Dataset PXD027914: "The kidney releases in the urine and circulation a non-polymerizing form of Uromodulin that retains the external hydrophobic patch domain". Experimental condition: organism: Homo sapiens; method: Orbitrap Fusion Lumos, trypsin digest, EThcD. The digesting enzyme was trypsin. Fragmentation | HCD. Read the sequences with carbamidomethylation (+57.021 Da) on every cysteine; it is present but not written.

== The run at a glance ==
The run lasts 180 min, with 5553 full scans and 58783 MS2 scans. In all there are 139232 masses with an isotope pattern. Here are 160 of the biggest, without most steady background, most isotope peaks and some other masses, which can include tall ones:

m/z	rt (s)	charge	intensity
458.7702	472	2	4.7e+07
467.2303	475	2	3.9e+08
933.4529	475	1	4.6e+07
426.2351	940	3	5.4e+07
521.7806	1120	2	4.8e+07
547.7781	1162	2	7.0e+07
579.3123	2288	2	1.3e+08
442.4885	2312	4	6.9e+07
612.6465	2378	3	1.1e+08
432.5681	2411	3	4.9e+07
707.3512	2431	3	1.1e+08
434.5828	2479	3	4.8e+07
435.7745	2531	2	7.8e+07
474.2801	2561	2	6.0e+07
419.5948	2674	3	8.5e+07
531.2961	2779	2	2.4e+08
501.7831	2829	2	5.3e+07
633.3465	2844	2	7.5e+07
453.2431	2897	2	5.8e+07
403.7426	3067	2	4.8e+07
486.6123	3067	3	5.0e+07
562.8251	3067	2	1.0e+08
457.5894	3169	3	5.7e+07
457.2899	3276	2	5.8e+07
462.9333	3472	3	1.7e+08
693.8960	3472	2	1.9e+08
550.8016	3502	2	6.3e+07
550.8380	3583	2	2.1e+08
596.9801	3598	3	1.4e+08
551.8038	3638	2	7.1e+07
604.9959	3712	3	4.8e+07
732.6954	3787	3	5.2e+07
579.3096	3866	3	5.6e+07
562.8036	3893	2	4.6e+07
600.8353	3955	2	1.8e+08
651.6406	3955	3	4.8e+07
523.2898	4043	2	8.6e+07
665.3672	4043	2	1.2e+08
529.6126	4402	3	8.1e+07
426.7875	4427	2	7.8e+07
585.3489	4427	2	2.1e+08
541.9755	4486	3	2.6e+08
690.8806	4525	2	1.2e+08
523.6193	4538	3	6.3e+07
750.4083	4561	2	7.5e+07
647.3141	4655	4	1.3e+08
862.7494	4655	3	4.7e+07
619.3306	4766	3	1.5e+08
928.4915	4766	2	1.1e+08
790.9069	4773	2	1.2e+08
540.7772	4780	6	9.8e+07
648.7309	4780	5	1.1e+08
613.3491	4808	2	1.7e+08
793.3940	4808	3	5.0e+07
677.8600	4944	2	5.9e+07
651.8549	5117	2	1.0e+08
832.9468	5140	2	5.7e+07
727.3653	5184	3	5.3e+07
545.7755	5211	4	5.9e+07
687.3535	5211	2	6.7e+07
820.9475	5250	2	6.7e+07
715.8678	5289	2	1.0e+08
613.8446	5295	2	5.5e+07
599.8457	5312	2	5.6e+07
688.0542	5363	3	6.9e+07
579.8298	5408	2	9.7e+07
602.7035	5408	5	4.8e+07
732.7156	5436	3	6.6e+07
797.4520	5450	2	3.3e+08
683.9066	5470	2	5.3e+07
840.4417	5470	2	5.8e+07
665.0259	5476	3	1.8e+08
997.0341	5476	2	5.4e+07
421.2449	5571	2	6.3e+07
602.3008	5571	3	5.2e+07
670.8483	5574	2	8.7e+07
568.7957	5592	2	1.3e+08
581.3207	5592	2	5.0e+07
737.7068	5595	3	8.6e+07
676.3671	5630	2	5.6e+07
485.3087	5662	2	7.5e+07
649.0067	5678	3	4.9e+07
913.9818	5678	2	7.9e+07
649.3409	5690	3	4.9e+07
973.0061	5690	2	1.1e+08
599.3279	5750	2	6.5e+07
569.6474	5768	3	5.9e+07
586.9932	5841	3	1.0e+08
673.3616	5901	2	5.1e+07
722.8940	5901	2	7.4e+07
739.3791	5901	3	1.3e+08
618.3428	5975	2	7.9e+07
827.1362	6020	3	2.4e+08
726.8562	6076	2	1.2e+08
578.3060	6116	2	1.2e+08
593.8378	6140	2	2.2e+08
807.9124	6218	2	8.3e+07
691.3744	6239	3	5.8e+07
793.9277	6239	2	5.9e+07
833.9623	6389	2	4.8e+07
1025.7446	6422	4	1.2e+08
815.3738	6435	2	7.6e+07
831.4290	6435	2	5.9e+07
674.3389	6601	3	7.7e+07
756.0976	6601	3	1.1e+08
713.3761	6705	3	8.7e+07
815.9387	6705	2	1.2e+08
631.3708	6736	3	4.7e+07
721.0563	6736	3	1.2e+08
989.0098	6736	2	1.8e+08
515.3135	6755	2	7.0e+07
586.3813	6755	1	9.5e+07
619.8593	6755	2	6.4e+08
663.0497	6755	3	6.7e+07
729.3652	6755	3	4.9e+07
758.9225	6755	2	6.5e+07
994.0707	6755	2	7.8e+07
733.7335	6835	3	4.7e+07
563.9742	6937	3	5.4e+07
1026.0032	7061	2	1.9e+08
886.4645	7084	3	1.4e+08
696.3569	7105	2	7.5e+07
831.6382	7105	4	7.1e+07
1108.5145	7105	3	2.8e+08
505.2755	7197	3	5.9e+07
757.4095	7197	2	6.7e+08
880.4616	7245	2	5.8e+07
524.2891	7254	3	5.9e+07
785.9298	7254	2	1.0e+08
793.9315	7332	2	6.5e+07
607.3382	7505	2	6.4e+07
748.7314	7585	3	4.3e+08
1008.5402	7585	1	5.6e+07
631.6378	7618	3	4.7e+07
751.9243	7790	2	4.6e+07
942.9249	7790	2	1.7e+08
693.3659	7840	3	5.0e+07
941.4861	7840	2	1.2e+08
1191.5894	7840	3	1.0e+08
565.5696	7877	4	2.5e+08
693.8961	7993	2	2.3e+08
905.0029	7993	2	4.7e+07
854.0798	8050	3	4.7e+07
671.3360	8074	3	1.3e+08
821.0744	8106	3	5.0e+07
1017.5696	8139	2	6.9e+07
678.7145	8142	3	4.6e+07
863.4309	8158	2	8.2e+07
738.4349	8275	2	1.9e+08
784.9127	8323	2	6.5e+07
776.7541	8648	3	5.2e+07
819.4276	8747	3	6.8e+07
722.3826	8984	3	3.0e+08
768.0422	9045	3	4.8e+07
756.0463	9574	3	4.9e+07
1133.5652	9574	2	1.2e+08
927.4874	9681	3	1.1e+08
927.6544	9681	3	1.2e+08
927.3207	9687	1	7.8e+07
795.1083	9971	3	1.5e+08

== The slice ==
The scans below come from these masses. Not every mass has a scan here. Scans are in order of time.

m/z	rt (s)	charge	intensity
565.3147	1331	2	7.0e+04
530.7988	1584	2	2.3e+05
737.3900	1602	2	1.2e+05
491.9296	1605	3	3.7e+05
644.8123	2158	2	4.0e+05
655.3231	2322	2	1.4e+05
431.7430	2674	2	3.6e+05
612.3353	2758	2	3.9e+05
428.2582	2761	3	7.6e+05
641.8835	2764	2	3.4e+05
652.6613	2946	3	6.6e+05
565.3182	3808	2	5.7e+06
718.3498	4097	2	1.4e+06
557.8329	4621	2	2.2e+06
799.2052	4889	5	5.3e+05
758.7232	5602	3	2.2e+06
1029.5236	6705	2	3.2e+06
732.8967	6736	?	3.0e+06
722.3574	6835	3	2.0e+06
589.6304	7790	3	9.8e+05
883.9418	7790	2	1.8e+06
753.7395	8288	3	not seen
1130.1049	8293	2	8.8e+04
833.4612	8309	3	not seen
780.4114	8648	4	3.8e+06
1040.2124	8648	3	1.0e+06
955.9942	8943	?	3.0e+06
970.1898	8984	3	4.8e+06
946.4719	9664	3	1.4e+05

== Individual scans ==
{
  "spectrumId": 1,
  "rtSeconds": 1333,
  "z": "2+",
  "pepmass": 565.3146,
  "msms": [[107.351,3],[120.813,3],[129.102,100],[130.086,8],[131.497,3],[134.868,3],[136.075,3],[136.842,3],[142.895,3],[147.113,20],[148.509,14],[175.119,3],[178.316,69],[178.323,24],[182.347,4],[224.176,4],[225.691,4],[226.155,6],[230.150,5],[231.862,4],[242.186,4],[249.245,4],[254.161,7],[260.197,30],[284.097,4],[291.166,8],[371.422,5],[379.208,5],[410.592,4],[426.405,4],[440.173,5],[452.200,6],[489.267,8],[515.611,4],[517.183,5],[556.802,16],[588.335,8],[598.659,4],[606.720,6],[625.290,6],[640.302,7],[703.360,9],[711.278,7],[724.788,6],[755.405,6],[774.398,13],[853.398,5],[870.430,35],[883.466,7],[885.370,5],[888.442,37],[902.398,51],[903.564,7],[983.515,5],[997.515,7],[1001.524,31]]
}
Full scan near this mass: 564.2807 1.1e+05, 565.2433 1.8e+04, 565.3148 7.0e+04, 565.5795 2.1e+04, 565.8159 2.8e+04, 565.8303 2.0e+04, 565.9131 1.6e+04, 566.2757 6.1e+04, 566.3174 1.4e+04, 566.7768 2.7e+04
What it could be:
1. KLNADVNDLK (confidence 99%)
Fragment matches: 129.102 y1-H2O; 888.442 y8; 870.430 b8; 1001.524 y9; 260.197 y2; 147.113 y1; 556.802 parent-NH3^2; 774.398 y7; 703.360 y6; 588.335 y5; 489.267 y4; 130.086 y1-NH3; 755.405 b7; 853.398 b8-NH3; 983.515 b9; 242.186 b2; 224.176 b2-H2O

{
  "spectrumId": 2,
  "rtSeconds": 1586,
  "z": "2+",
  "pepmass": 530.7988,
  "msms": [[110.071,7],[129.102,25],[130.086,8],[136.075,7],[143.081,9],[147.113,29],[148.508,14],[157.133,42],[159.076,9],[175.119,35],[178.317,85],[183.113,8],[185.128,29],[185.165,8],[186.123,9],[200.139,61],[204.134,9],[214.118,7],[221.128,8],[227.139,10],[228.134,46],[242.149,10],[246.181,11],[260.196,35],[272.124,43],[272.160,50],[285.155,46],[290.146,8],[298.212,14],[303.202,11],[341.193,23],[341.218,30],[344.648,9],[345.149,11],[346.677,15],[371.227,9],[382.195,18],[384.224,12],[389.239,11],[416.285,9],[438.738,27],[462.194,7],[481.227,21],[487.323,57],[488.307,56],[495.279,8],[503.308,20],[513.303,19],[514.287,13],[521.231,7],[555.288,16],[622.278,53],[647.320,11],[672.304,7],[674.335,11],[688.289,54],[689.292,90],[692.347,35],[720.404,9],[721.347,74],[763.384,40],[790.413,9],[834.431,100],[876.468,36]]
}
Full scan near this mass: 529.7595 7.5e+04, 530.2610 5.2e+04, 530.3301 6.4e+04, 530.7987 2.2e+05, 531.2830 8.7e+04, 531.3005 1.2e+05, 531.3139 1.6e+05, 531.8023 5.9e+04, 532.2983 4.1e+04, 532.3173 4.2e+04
What it could be:
1. AIIAHVDHGK (confidence 99%)
Fragment matches: 157.133 a2; 763.384 y7; 876.468 y8; 692.347 y6; 147.113 y1; 185.128 b2; 438.738 y8^2; 129.102 y1-H2O; 341.193 y3; 382.195 y7^2; 555.288 y5; 346.677 y6^2; 298.212 b3; 674.335 y6-H2O; 204.134 y2; 720.404 b7; 186.123 y2-H2O; 130.086 y1-NH3; 495.279 y9^2; 110.071 immonium H

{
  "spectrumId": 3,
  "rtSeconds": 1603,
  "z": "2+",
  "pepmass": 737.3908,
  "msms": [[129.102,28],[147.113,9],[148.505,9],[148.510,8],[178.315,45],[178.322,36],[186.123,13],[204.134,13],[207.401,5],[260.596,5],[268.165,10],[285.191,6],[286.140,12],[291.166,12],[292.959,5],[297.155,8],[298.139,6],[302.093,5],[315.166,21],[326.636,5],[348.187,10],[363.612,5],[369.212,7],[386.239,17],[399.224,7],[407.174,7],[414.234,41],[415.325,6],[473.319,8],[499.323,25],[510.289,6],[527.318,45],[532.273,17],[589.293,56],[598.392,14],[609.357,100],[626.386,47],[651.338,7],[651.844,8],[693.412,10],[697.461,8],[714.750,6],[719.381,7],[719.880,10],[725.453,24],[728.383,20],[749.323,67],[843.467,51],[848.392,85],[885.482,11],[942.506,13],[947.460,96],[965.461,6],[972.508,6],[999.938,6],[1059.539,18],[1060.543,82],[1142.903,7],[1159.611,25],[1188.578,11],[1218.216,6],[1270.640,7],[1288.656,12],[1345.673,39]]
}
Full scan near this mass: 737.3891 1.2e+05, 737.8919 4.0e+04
What it could be:
1. KGEVIVVCGPSGSGK (confidence 99%)
Fragment matches: 609.357 b6-NH3; 947.460 y10; 848.392 y9; 1060.543 y11; 749.323 y8; 589.293 y7; 626.386 b6; 527.318 b5; 414.234 b4; 1345.673 y14; 129.102 y1-H2O; 499.323 a5; 1159.611 y12; 725.453 b7; 315.166 b3; 728.383 parent-H2O^2; 532.273 y6; 386.239 a4; 598.392 a6; 204.134 y2; 186.123 b2; 942.506 b9; 291.166 y3; 1288.656 y13; 286.140 internal-GEV; 885.482 b8; 348.187 y4; 147.113 y1; 297.155 b3-H2O; 697.461 a7; 1270.640 b13; 399.224 internal-GEVI; 298.139 b3-NH3; 510.289 b5-NH3
Likely also present: ATLESEPGTDGLRK [z=2] - 473.319 y4; 843.467 y8; 972.508 y9; 1059.539 y10; 1188.578 y11

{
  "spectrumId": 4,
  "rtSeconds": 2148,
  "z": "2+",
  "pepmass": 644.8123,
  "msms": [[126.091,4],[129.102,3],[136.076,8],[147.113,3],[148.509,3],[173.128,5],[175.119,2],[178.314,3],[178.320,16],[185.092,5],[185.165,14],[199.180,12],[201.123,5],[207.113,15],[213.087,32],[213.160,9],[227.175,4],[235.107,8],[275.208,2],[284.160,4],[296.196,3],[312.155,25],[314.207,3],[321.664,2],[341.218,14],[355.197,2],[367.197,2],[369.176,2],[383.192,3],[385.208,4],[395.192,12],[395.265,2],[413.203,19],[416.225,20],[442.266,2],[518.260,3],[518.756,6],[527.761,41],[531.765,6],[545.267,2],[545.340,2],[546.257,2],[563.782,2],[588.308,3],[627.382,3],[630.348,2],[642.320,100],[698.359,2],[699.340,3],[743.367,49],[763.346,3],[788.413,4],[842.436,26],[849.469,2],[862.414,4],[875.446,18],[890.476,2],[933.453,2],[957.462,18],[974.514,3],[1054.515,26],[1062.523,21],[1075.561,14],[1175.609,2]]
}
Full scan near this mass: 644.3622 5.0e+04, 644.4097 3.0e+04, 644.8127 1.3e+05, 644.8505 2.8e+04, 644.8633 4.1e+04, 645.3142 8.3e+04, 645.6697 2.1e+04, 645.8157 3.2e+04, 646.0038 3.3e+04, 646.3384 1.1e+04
What it could be:
1. YAPDVTPEPGSR (confidence 99%)
Fragment matches: 642.320 y6; 743.367 y7; 527.761 y10^2; 213.087 internal-PD; 842.436 y8; 1054.515 y10; 312.155 internal-PDV; 416.225 y4; 413.203 internal-PDVT; 957.462 y9; 207.113 a2; 136.076 immonium Y; 235.107 b2; 518.756 y10-H2O^2; 173.128 internal-VT-CO; 201.123 internal-VT; 185.092 internal-PD-CO; 518.260 a5; 383.192 internal-APDV; 545.267 y5; 546.257 b5; 175.119 y1; 321.664 y6^2

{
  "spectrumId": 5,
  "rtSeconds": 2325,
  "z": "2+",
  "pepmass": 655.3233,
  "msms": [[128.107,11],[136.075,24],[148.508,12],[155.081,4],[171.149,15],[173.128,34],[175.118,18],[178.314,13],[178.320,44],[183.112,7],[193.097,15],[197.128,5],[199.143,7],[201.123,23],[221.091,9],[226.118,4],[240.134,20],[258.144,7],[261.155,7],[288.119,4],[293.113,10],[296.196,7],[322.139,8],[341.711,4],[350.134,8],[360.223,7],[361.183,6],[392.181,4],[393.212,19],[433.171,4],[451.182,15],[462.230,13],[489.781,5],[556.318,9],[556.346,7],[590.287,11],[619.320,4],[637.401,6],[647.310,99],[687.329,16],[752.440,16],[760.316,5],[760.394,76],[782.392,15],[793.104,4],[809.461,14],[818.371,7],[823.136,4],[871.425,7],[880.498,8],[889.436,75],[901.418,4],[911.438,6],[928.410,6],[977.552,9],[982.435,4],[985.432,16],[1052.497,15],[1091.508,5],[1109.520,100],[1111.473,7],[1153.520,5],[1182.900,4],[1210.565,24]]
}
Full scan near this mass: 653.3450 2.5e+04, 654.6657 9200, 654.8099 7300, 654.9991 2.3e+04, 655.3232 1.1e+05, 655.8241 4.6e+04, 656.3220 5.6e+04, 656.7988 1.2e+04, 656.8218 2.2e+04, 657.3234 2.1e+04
What it could be:
1. VTGYELGQTADR (confidence 99%)
Fragment matches: 1109.520 y10; 647.310 y6; 760.394 y7; 889.436 y8; 173.128 a2; 136.075 immonium Y; 1210.565 y11; 201.123 b2; 240.134 b3-H2O; 175.118 y1; 451.182 internal-TGYE; 193.097 internal-GY-CO; 1052.497 y9; 462.230 y4; 590.287 y5; 293.113 internal-YE; 221.091 internal-GY; 322.139 internal-TGY; 350.134 internal-GYE; 183.112 b2-H2O; 871.425 y8-H2O; 258.144 b3; 361.183 y3; 1091.508 y10-H2O; 288.119 internal-TAD

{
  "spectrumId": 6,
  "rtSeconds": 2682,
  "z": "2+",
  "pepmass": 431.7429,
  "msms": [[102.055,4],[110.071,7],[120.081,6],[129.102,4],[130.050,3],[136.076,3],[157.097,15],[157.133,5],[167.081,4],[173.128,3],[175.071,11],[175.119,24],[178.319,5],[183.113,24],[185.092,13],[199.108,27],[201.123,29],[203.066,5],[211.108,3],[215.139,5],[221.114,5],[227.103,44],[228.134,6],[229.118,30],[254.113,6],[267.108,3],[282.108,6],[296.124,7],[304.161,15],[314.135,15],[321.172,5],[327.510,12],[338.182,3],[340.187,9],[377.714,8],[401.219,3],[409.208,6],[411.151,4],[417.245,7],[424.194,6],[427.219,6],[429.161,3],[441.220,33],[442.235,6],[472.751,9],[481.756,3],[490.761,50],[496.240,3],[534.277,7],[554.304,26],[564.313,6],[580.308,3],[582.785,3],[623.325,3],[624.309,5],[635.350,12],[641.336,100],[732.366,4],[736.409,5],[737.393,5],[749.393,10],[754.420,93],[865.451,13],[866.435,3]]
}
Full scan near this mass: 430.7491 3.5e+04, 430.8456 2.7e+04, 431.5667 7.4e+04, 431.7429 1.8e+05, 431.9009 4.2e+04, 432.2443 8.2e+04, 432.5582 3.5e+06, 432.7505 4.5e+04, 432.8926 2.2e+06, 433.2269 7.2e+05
What it could be:
1. LNAFLER (confidence 90%)
Fragment matches: 175.119 y1; 304.161 y2; 635.350 y5; 749.393 y6; 417.245 y3; 120.081 immonium F; 564.313 y4; 228.134 b2; 102.055 immonium E; 732.366 y6-NH3; 211.108 b2-NH3
Likely also present: LDSPELSLHER [z=3] - 229.118 b2; 441.220 y3; 554.304 y4; 641.336 y5; 754.420 y6

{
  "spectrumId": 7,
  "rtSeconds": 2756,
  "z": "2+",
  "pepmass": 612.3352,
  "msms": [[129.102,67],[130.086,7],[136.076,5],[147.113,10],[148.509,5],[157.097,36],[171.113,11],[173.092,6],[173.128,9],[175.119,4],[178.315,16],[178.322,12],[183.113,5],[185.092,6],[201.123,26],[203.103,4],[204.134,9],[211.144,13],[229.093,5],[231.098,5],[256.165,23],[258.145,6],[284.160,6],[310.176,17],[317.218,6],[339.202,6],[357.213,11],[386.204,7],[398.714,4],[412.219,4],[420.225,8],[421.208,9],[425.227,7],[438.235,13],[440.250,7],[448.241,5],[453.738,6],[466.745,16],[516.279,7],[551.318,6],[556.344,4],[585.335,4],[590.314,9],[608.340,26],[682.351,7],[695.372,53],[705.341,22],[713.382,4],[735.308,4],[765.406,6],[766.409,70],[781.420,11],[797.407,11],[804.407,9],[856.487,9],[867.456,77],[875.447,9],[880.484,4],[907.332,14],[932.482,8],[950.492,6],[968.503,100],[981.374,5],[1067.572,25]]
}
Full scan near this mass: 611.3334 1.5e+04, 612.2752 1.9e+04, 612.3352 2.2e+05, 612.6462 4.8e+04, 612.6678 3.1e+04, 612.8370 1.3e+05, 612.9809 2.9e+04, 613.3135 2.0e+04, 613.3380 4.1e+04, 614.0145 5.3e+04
What it could be:
1. GVVTTASGLQYK (confidence 99%)
Fragment matches: 968.503 y9; 867.456 y8; 766.409 y7; 129.102 a2; 695.372 y6; 157.097 b2; 201.123 internal-VT; 608.340 y5; 1067.572 y10; 256.165 b3; 310.176 y2; 438.235 y3; 171.113 internal-GL; 357.213 b4; 147.113 y1; 421.208 y3-NH3; 173.128 internal-VT-CO; 420.225 y3-H2O; 425.227 y8-H2O^2; 386.204 internal-SGLQ; 440.250 b5-H2O; 130.086 y1-NH3; 258.145 internal-SGL; 551.318 y4; 339.202 b4-H2O; 950.492 y9-H2O; 173.092 internal-TA; 185.092 internal-TT-H2O; 136.076 immonium Y; 183.113 internal-VT-H2O; 203.103 internal-TT

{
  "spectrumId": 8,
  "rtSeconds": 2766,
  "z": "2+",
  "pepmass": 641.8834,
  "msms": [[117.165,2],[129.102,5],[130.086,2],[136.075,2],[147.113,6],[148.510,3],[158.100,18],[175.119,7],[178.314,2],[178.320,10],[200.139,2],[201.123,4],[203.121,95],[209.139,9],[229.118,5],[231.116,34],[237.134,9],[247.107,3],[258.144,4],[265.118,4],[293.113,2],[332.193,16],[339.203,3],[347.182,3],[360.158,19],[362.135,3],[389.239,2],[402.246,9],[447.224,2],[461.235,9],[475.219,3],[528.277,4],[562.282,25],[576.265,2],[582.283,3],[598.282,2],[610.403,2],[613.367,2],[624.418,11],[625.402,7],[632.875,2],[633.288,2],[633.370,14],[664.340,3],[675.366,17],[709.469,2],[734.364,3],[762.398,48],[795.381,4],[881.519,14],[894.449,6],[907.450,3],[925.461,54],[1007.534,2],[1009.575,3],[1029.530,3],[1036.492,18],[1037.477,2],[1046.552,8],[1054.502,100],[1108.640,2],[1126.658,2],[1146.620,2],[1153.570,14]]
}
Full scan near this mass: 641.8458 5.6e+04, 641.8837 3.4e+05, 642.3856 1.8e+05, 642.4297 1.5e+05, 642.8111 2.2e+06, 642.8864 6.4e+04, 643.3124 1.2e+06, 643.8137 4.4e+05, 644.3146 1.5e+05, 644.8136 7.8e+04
What it could be:
1. RLQLVVGDQVR (confidence 90%)
Fragment matches: 633.370 parent-NH3^2; 881.519 b8; 402.246 y3; 175.119 y1; 1009.575 b9; 610.403 b5; 1126.658 y10; 632.875 parent-H2O^2; 1108.640 b10; 709.469 b6
Likely also present: HVQVAEMVIEK [z=2] - 147.113 y1; 237.134 b2; 389.239 y3; 664.340 b6; 795.381 b7; 894.449 b8; 1007.534 b9; 1046.552 y9

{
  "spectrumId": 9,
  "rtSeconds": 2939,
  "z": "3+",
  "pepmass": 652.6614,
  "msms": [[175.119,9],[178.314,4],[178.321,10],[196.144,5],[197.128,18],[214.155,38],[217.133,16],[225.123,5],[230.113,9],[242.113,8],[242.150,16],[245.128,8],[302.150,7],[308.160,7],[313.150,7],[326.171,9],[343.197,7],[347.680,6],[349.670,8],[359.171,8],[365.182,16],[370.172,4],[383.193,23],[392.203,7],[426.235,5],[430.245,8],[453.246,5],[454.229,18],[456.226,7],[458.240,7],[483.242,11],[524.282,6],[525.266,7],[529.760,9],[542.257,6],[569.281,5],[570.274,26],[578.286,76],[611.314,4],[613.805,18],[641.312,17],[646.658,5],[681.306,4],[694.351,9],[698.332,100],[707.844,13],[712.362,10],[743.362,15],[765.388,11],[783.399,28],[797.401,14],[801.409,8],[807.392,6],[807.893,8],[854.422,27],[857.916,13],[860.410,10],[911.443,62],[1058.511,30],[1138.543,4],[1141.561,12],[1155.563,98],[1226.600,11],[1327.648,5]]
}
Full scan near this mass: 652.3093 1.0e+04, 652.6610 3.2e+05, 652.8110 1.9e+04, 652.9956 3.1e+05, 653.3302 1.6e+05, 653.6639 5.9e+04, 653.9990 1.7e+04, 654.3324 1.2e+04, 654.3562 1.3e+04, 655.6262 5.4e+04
What it could be:
1. QLTGAASTAPFGGVGASGNHR (confidence 99%)
Fragment matches: 698.332 y7; 1155.563 y12; 578.286 y12^2; 911.443 y10; 214.155 a2; 1058.511 y11; 783.399 b9-H2O; 854.422 y9; 570.274 y5; 383.193 b4-NH3; 613.805 y13^2; 454.229 b5-NH3; 641.312 y6; 242.150 b2; 217.133 internal-PF-CO; 743.362 y16^2; 797.401 y8; 857.916 y19^2; 707.844 y15^2; 1141.561 b13-H2O; 483.242 y4; 1226.600 y13; 712.362 b8-H2O; 175.119 y1; 326.171 b3-NH3; 529.760 y11^2; 230.113 internal-TGA; 359.171 internal-PFGG; 801.409 b9; 245.128 internal-PF; 349.670 y7^2; 807.893 y18^2+i; 458.240 internal-PFGGV; 302.150 internal-PFG; 343.197 b3; 525.266 b6-NH3; 456.226 y10^2; 807.392 y18^2; 524.282 b6-H2O; 569.281 y12-H2O^2; 225.123 b2-NH3; 1327.648 y14; 453.246 b5-H2O; 646.658 parent-H2O^3; 611.314 b7-H2O; 1138.543 y12-NH3; 681.306 y7-NH3

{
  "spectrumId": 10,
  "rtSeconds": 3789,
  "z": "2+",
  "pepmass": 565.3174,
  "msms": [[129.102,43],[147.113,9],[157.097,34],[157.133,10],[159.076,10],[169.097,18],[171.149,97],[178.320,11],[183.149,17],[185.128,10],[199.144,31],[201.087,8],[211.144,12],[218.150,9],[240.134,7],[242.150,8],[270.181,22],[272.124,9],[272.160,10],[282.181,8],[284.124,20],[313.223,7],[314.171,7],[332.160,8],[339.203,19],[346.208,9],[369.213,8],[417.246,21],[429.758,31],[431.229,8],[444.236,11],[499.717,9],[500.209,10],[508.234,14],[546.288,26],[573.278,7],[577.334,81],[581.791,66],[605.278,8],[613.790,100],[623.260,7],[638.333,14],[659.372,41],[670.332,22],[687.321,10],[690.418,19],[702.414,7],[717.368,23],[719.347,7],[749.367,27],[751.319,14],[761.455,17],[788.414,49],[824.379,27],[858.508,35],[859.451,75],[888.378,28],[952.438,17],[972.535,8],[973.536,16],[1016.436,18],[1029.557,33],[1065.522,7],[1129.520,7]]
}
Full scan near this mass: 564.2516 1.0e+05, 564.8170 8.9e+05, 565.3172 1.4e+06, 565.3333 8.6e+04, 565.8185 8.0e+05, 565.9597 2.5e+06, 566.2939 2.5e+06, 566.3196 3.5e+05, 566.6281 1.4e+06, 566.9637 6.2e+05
What it could be: no confident match

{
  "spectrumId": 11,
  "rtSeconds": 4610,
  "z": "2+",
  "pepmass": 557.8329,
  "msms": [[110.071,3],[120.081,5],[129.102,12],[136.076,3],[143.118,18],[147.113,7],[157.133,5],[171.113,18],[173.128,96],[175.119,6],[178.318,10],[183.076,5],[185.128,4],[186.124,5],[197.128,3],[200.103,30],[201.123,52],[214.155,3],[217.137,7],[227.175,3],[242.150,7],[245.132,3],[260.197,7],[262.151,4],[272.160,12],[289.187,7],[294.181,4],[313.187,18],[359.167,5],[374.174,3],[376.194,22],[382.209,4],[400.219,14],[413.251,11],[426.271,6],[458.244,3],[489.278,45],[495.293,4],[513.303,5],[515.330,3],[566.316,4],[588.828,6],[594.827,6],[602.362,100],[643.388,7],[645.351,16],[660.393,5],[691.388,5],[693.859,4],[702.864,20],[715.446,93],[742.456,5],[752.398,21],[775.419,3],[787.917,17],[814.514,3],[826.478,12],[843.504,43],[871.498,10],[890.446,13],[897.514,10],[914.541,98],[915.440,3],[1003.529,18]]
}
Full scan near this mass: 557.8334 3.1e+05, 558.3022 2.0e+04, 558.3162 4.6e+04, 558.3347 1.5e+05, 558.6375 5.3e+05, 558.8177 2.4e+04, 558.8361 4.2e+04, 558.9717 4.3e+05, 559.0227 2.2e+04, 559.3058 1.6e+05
What it could be:
1. SIAQILINSR (confidence 99%)
Fragment matches: 602.362 y5; 914.541 y8; 173.128 a2; 715.446 y6; 201.123 b2; 489.278 y4; 843.504 y7; 200.103 internal-AQ; 376.194 y3; 313.187 internal-IAQ; 400.219 b4; 272.160 b3; 826.478 y7-NH3; 413.251 y7-H2O^2; 897.514 y8-NH3; 242.150 internal-QI; 175.119 y1; 426.271 internal-IAQI; 157.133 internal-IA-CO; 359.167 y3-NH3; 513.303 b5; 495.293 b5-H2O; 185.128 internal-IA; 382.209 b4-H2O; 262.151 y2; 227.175 internal-IL; 214.155 internal-QI-CO

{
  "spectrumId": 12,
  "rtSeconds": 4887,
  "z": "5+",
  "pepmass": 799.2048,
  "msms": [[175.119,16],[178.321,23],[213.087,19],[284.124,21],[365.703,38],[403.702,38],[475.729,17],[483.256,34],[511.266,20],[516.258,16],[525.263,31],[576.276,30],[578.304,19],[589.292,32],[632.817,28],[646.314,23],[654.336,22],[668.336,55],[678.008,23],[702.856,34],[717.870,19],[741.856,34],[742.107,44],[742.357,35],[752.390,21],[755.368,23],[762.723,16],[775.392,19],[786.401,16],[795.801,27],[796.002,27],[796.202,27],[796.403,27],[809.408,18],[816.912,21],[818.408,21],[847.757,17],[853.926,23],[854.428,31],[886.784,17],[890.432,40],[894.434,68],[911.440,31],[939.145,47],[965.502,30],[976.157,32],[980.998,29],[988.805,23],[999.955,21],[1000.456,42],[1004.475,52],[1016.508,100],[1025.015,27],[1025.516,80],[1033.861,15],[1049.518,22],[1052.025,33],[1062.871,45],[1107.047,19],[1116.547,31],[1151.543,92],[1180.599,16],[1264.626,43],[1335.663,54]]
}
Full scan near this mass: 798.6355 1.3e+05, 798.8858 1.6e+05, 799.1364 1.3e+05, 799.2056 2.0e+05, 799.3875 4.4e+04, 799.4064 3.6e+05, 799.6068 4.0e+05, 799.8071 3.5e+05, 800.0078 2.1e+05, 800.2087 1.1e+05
What it could be:
1. HTKPNPMSGVQGGIVEKEAPLDASNVAIFNGETNKADR (confidence 99%)
Fragment matches: 1016.508 y19^2; 1151.543 y10; 668.336 y12^2; 1335.663 y12; 1004.475 y9; 939.145 y27^3; 1062.871 y31^3; 1264.626 y11; 890.432 y8; 403.702 b7^2; 702.856 b14^2; 1052.025 y20^2; 589.292 b11^2; 525.263 b10^2; 911.440 y17^2; 1116.547 y21^2; 854.428 y16^2+i; 576.276 y10^2; 980.998 b19^2; 632.817 y11^2; 796.202 parent-NH3^5+2i; 796.002 parent-NH3^5+i; 796.403 parent-NH3^5+3i; 795.801 parent-NH3^5; 853.926 y16^2; 678.008 y19^3; 646.314 b13^2; 1049.518 b10; 654.336 b19^3; 752.390 b15^2; 818.408 y15^2; 816.912 b16^2; 578.304 b5; 717.870 y13^2; 809.408 y15-H2O^2; 475.729 b9^2; 175.119 y1; 516.258 b10-H2O^2; 786.401 b23^3; 1180.599 y22^2; 762.723 b22^3; 1033.861 y30^3

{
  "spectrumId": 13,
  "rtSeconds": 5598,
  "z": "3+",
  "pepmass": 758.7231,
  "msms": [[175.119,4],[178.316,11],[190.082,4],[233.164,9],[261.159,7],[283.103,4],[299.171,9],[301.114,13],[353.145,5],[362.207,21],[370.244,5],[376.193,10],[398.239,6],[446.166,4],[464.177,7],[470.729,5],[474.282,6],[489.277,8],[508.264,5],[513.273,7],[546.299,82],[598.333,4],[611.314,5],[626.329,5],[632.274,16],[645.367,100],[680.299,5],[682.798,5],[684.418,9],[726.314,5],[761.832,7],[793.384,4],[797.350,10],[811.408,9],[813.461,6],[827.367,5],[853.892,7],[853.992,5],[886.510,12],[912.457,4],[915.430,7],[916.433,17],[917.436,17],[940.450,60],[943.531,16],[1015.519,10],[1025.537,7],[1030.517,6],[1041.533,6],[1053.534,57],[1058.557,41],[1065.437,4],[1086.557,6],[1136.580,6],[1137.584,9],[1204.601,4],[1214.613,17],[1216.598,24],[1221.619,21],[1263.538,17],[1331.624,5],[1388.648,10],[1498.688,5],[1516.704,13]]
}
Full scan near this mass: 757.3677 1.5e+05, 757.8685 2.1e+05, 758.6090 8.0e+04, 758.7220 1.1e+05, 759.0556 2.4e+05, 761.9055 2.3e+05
What it could be:
1. LFVEHGQDIYEGQIVGLNSR (confidence 70%)
2. LFVEHGQEIYNGQIVGLNSR as its M+1 isotope (confidence 25%)
Different peptides fit this precursor.
Fragment matches, taking the likeliest candidate: 645.367 y6; 546.299 y5; 943.531 y9; 1516.704 b13; 301.114 internal-GQD; 886.510 y8; 376.193 y3; 1388.648 b12; 811.408 b7; 299.171 internal-GQI; 233.164 a2; 1137.584 parent^2; 261.159 b2; 398.239 internal-GQIV; 626.329 b5; 1331.624 b11; 1498.688 b13-H2O; 175.119 y1; 598.333 a5
Likely also present: LRGFPIESDAQILAASTPTGHCESAGYGK [z=4] - 474.282 b4; 684.418 b6; 813.461 b7; 1015.519 b9; 1065.437 y10; 1086.557 b10; 1214.613 b11; 1263.538 y12

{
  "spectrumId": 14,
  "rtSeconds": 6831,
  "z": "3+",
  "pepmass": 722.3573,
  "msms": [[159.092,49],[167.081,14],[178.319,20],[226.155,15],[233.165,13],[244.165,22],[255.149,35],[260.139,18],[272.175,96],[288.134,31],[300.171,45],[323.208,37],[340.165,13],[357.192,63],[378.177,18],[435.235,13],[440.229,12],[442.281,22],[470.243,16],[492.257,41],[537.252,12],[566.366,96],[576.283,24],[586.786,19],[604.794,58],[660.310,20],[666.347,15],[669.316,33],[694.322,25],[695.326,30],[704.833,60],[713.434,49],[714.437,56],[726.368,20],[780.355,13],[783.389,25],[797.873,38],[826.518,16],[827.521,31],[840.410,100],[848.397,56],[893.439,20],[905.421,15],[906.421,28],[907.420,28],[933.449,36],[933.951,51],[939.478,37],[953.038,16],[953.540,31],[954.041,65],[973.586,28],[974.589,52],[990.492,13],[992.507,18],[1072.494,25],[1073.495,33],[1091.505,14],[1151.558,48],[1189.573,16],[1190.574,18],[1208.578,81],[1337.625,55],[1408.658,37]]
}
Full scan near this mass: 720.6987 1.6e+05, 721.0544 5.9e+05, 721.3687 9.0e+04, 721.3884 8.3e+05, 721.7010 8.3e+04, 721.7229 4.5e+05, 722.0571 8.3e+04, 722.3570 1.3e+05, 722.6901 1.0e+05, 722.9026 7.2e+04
What it could be:
1. WLGITWAEGPDVGGPHGPYR (confidence 99%)
Fragment matches: 840.410 y8; 272.175 a2; 1208.578 y12; 357.192 b3; 704.833 y14^2; 604.794 y12^2; 848.397 y16^2; 1337.625 y13; 933.951 y18^2+i; 159.092 immonium W; 1151.558 y11; 300.171 b2; 492.257 y4; 797.873 y15^2; 1408.658 y14; 939.478 y9; 933.449 y18^2; 669.316 y13^2; 288.134 internal-TW; 783.389 y7; 576.283 y11^2; 726.368 y6; 660.310 y13-H2O^2; 1190.574 y12-H2O; 260.139 internal-TW-CO; 470.243 y9^2; 435.235 y3

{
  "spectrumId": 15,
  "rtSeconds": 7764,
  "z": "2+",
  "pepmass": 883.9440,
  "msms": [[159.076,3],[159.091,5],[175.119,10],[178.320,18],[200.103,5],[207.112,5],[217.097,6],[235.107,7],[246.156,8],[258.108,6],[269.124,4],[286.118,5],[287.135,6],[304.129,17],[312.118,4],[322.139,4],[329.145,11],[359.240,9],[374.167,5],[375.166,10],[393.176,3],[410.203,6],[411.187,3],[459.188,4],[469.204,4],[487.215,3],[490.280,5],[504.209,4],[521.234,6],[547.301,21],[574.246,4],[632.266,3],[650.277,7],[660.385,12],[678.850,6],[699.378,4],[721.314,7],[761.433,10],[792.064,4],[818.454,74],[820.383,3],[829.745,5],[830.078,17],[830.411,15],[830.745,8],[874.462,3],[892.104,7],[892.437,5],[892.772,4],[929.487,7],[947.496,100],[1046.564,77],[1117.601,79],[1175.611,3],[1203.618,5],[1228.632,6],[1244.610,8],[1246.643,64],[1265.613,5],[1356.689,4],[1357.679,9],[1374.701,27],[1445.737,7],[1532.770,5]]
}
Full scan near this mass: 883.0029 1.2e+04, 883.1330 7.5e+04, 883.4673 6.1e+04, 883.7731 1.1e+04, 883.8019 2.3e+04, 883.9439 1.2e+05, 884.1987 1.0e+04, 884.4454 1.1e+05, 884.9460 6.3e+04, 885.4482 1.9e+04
What it could be:
1. FSSAQEAVEGTLGMLAR (confidence 99%)
Fragment matches: 947.496 y9; 1117.601 y11; 1046.564 y10; 818.454 y8; 1246.643 y12; 1374.701 y13; 547.301 y5; 304.129 b3-H2O; 660.385 y6; 329.145 internal-AQE; 375.166 b4-H2O; 175.119 y1; 761.433 y7; 1357.679 y13-NH3; 359.240 y3; 246.156 y2; 929.487 y9-H2O; 721.314 b7; 235.107 b2; 1445.737 y14; 650.277 b6; 258.108 internal-QE; 678.850 y13-H2O^2; 1228.632 y12-H2O; 521.234 b5; 287.135 internal-SAQ; 217.097 b2-H2O; 490.280 y4; 200.103 internal-AQ; 207.112 a2; 1532.770 y15; 374.167 internal-SSAQ; 322.139 b3; 504.209 b5-NH3; 1356.689 y13-H2O; 269.124 internal-SAQ-H2O; 159.076 internal-SA; 820.383 b8; 632.266 b6-H2O; 393.176 b4

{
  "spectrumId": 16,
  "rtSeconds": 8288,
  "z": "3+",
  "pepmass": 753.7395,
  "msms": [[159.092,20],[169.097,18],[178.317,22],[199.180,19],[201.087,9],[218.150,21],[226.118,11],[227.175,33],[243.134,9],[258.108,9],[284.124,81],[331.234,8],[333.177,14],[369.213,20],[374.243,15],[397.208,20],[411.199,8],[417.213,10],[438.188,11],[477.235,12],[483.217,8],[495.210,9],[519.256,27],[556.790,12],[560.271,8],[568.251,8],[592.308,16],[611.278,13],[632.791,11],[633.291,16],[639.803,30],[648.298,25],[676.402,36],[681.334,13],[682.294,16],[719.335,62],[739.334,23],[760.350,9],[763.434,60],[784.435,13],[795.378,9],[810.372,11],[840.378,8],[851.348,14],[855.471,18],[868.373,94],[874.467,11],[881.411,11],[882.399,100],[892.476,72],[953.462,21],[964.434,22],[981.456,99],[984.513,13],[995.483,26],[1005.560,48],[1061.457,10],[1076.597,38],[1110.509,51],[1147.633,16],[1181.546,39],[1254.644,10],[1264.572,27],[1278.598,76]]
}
What it could be:
1. LLFPQNAAEQAALESPTFAIK (confidence 98%)
Fragment matches: 892.476 y8; 763.434 y7; 1005.560 y9; 1076.597 y10; 676.402 y6; 227.175 b2; 199.180 a2; 855.471 b8; 1147.633 y11; 374.243 b3; 611.278 internal-PQNAAE; 984.513 b9; 784.435 b7; 874.467 y8-H2O; 1254.644 b12; 417.213 internal-PTFA; 331.234 y3; 411.199 internal-PQNA
Likely also present: WNHGPFEIPADIYAEWDAK [z=3] - 218.150 y2; 333.177 y3; 438.188 b3; 495.210 b4; 519.256 y4; 648.298 y5; 719.335 y6; 739.334 b6; 868.373 b7; 882.399 y7; 981.456 b8; 995.483 y8; 1110.509 y9; 1181.546 y10; 1264.572 b11; 1278.598 y11

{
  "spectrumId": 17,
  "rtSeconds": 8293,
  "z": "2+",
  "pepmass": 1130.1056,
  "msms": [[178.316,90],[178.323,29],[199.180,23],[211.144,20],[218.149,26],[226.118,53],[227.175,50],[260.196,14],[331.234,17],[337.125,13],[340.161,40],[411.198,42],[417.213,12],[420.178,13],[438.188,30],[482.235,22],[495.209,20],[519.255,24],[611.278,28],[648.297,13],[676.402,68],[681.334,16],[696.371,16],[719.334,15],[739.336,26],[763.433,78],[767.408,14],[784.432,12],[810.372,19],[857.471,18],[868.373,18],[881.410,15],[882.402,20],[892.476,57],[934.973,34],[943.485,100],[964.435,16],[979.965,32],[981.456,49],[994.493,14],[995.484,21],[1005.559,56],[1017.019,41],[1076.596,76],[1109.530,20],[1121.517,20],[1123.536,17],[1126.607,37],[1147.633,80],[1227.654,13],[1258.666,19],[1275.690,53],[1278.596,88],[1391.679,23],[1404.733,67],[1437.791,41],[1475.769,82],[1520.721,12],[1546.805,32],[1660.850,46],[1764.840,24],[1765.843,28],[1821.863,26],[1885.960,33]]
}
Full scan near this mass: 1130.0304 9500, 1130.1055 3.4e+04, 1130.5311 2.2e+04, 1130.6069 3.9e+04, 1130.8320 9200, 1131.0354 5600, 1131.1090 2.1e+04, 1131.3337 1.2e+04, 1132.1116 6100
The same neutral mass as scan 16, in a different charge state and at about the same time. Shared peaks include scan 16's b7, y3, y6, y7, y8, y9, y10 and y11.
What it could be:
1. LLFPQNAAEQAALESPTFAIK (confidence 99%)
Fragment matches: 943.485 y18^2; 1475.769 y14; 1147.633 y11; 763.433 y7; 1076.596 y10; 676.402 y6; 1404.733 y13; 892.476 y8; 1005.559 y9; 1275.690 y12; 226.118 internal-PQ; 227.175 b2; 1660.850 y16; 411.198 internal-PQNA; 1017.019 y19^2; 340.161 internal-PQN; 934.973 y18-NH3^2; 1885.960 y18; 1546.805 y15; 611.278 internal-PQNAAE; 199.180 a2; 482.235 internal-PQNAA; 1258.666 y12-NH3; 331.234 y3; 696.371 b6-NH3; 260.196 y2; 767.408 b7-NH3; 784.432 b7; 417.213 internal-PTFA

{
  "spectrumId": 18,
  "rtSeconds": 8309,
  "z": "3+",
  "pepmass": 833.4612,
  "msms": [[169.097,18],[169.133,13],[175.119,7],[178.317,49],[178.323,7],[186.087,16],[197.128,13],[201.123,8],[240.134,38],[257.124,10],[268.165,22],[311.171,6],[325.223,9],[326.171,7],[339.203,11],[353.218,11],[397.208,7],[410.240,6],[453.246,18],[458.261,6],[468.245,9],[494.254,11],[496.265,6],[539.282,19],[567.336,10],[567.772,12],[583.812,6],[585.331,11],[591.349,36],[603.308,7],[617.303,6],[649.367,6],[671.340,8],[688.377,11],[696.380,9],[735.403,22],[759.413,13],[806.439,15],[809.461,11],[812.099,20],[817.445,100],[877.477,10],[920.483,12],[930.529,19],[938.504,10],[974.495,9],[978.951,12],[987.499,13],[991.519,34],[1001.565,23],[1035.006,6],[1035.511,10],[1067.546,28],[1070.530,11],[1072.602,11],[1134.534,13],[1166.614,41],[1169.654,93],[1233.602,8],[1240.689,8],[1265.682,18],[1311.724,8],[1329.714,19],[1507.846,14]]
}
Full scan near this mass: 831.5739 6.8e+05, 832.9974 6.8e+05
What it could be:
1. ANAPVPVEAAAPVAAPAALPEPSLFK (confidence 99%)
Fragment matches: 817.445 y7; 1169.654 y11; 240.134 internal-AAP; 591.349 y5; 991.519 b11; 1001.565 y9; 268.165 internal-APV; 1329.714 b15; 930.529 y8; 539.282 internal-PVEAAA; 169.097 internal-AP; 453.246 b5; 186.087 b2; 1507.846 y15; 169.133 internal-PV-CO; 197.128 internal-PV; 920.483 b10; 353.218 internal-PAAL; 1072.602 y10; 585.331 y11^2; 339.203 internal-AAPV; 257.124 b3; 974.495 b11-NH3; 468.245 internal-PVEAA; 1240.689 y12; 1311.724 y13; 201.123 internal-SL; 671.340 internal-PEPSLF; 326.171 internal-PVE; 397.208 internal-PVEA; 311.171 internal-AAAP; 649.367 b7

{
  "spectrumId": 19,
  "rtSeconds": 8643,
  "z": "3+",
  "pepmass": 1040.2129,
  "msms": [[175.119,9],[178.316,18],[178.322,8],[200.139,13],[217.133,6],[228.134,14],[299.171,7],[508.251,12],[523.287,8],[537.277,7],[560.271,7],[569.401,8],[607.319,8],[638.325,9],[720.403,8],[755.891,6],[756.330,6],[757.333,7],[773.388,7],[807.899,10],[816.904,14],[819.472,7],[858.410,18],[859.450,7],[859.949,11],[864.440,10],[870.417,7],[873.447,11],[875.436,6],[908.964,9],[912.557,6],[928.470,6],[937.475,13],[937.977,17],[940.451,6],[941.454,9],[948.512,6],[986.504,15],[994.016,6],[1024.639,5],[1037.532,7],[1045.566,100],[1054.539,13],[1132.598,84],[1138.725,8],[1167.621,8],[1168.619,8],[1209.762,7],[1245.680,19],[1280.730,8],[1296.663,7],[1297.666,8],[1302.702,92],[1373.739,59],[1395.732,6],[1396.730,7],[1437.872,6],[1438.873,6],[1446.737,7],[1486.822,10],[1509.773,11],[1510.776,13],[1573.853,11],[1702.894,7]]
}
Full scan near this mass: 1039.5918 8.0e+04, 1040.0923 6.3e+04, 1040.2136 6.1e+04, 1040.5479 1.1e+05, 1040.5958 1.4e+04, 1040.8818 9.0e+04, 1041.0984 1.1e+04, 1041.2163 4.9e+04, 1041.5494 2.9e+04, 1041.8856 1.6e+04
What it could be:
1. NLATHTGYKPFSVESLAGLSPEVLVFADR (confidence 99%)
Fragment matches: 1045.566 y9; 1302.702 y12; 1132.598 y10; 1373.739 y13; 1245.680 y11; 858.410 b8; 937.977 b18^2+i; 986.504 b9; 816.904 b15^2; 228.134 b2; 937.475 b18^2; 200.139 a2; 508.251 y4; 1573.853 y15; 873.447 b16^2; 1486.822 y14; 864.440 b16-H2O^2; 807.899 b15-H2O^2; 175.119 y1; 908.964 b17^2; 638.325 b6; 1297.666 b25-NH3^2; 720.403 y6; 523.287 y9^2; 607.319 y5; 537.277 b5; 1037.532 b20^2; 299.171 b3; 819.472 y7; 560.271 internal-PFSVE; 773.388 b14^2; 1702.894 y16; 928.470 b18-H2O^2; 994.016 b19^2; 948.512 y8
Likely also present: LFQDHDLALLEVNPLVIK [z=2] - 569.401 y5; 756.330 b6; 940.451 b8; 1024.639 y9

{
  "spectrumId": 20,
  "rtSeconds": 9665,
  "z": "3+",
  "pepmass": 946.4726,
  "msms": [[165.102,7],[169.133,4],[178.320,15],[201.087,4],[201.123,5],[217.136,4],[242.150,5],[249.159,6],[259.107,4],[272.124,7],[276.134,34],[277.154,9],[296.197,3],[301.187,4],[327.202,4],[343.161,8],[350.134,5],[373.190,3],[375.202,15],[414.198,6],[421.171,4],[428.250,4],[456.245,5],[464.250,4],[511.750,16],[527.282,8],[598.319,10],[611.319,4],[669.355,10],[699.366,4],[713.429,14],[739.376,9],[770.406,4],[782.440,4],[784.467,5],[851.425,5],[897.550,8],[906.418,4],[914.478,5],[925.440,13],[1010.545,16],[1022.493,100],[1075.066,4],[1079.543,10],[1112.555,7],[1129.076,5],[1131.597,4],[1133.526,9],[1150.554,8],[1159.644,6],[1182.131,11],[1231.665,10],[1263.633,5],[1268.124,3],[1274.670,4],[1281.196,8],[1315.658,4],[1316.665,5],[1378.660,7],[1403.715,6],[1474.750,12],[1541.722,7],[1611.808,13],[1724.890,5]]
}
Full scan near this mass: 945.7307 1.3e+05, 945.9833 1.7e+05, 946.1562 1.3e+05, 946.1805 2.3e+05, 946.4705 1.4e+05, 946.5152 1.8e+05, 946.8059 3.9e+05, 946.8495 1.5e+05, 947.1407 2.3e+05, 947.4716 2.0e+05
What it could be:
1. AEAALAAALDSAGLAYDLQPGEGAFYGPK (confidence 99%)
Fragment matches: 1022.493 y10; 511.750 y10^2; 925.440 y9; 669.355 b8; 598.319 b7; 739.376 y7; 1133.526 y11-NH3; 1150.554 y11; 343.161 b4; 527.282 b6; 1112.555 b13; 1541.722 y14; 272.124 b3; 1378.660 y13; 1263.633 y12; 456.245 b5; 350.134 internal-AYD; 242.150 internal-LQ; 464.250 y4; 301.187 y3; 782.440 b9; 327.202 internal-AALA; 428.250 a5; 201.087 b2; 611.319 y5
Likely also present: FQVVTLEPVVLHAEDFDLAPGVATLR [z=3] - 276.134 b2; 375.202 b3; 713.429 y7; 784.467 y8; 897.550 y9; 1159.644 y11; 1274.670 y12; 1403.715 y13; 1474.750 y14; 1611.808 y15; 1724.890 y16

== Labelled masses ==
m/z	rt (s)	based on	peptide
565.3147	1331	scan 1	KLNADVNDLK
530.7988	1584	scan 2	AIIAHVDHGK
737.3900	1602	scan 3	KGEVIVVCGPSGSGK
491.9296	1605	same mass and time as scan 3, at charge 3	KGEVIVVCGPSGSGK
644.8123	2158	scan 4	YAPDVTPEPGSR
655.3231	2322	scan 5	VTGYELGQTADR
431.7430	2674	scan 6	LNAFLER
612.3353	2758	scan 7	GVVTTASGLQYK
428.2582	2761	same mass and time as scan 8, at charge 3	RLQLVVGDQVR
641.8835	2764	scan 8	RLQLVVGDQVR
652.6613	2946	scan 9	QLTGAASTAPFGGVGASGNHR
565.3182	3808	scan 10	unlabelled
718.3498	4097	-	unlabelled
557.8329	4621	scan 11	SIAQILINSR
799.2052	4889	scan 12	HTKPNPMSGVQGGIVEKEAPLDASNVAIFNGETNKADR
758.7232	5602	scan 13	LFVEHGQDIYEGQIVGLNSR (uncertain)
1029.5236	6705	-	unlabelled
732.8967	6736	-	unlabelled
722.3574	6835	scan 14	WLGITWAEGPDVGGPHGPYR
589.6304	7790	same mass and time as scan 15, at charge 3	FSSAQEAVEGTLGMLAR
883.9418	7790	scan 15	FSSAQEAVEGTLGMLAR
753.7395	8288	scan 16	LLFPQNAAEQAALESPTFAIK
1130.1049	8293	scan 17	LLFPQNAAEQAALESPTFAIK
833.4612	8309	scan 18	ANAPVPVEAAAPVAAPAALPEPSLFK
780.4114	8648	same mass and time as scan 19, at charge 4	NLATHTGYKPFSVESLAGLSPEVLVFADR
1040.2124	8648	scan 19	NLATHTGYKPFSVESLAGLSPEVLVFADR
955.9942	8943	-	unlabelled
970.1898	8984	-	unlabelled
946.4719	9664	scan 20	AEAALAAALDSAGLAYDLQPGEGAFYGPK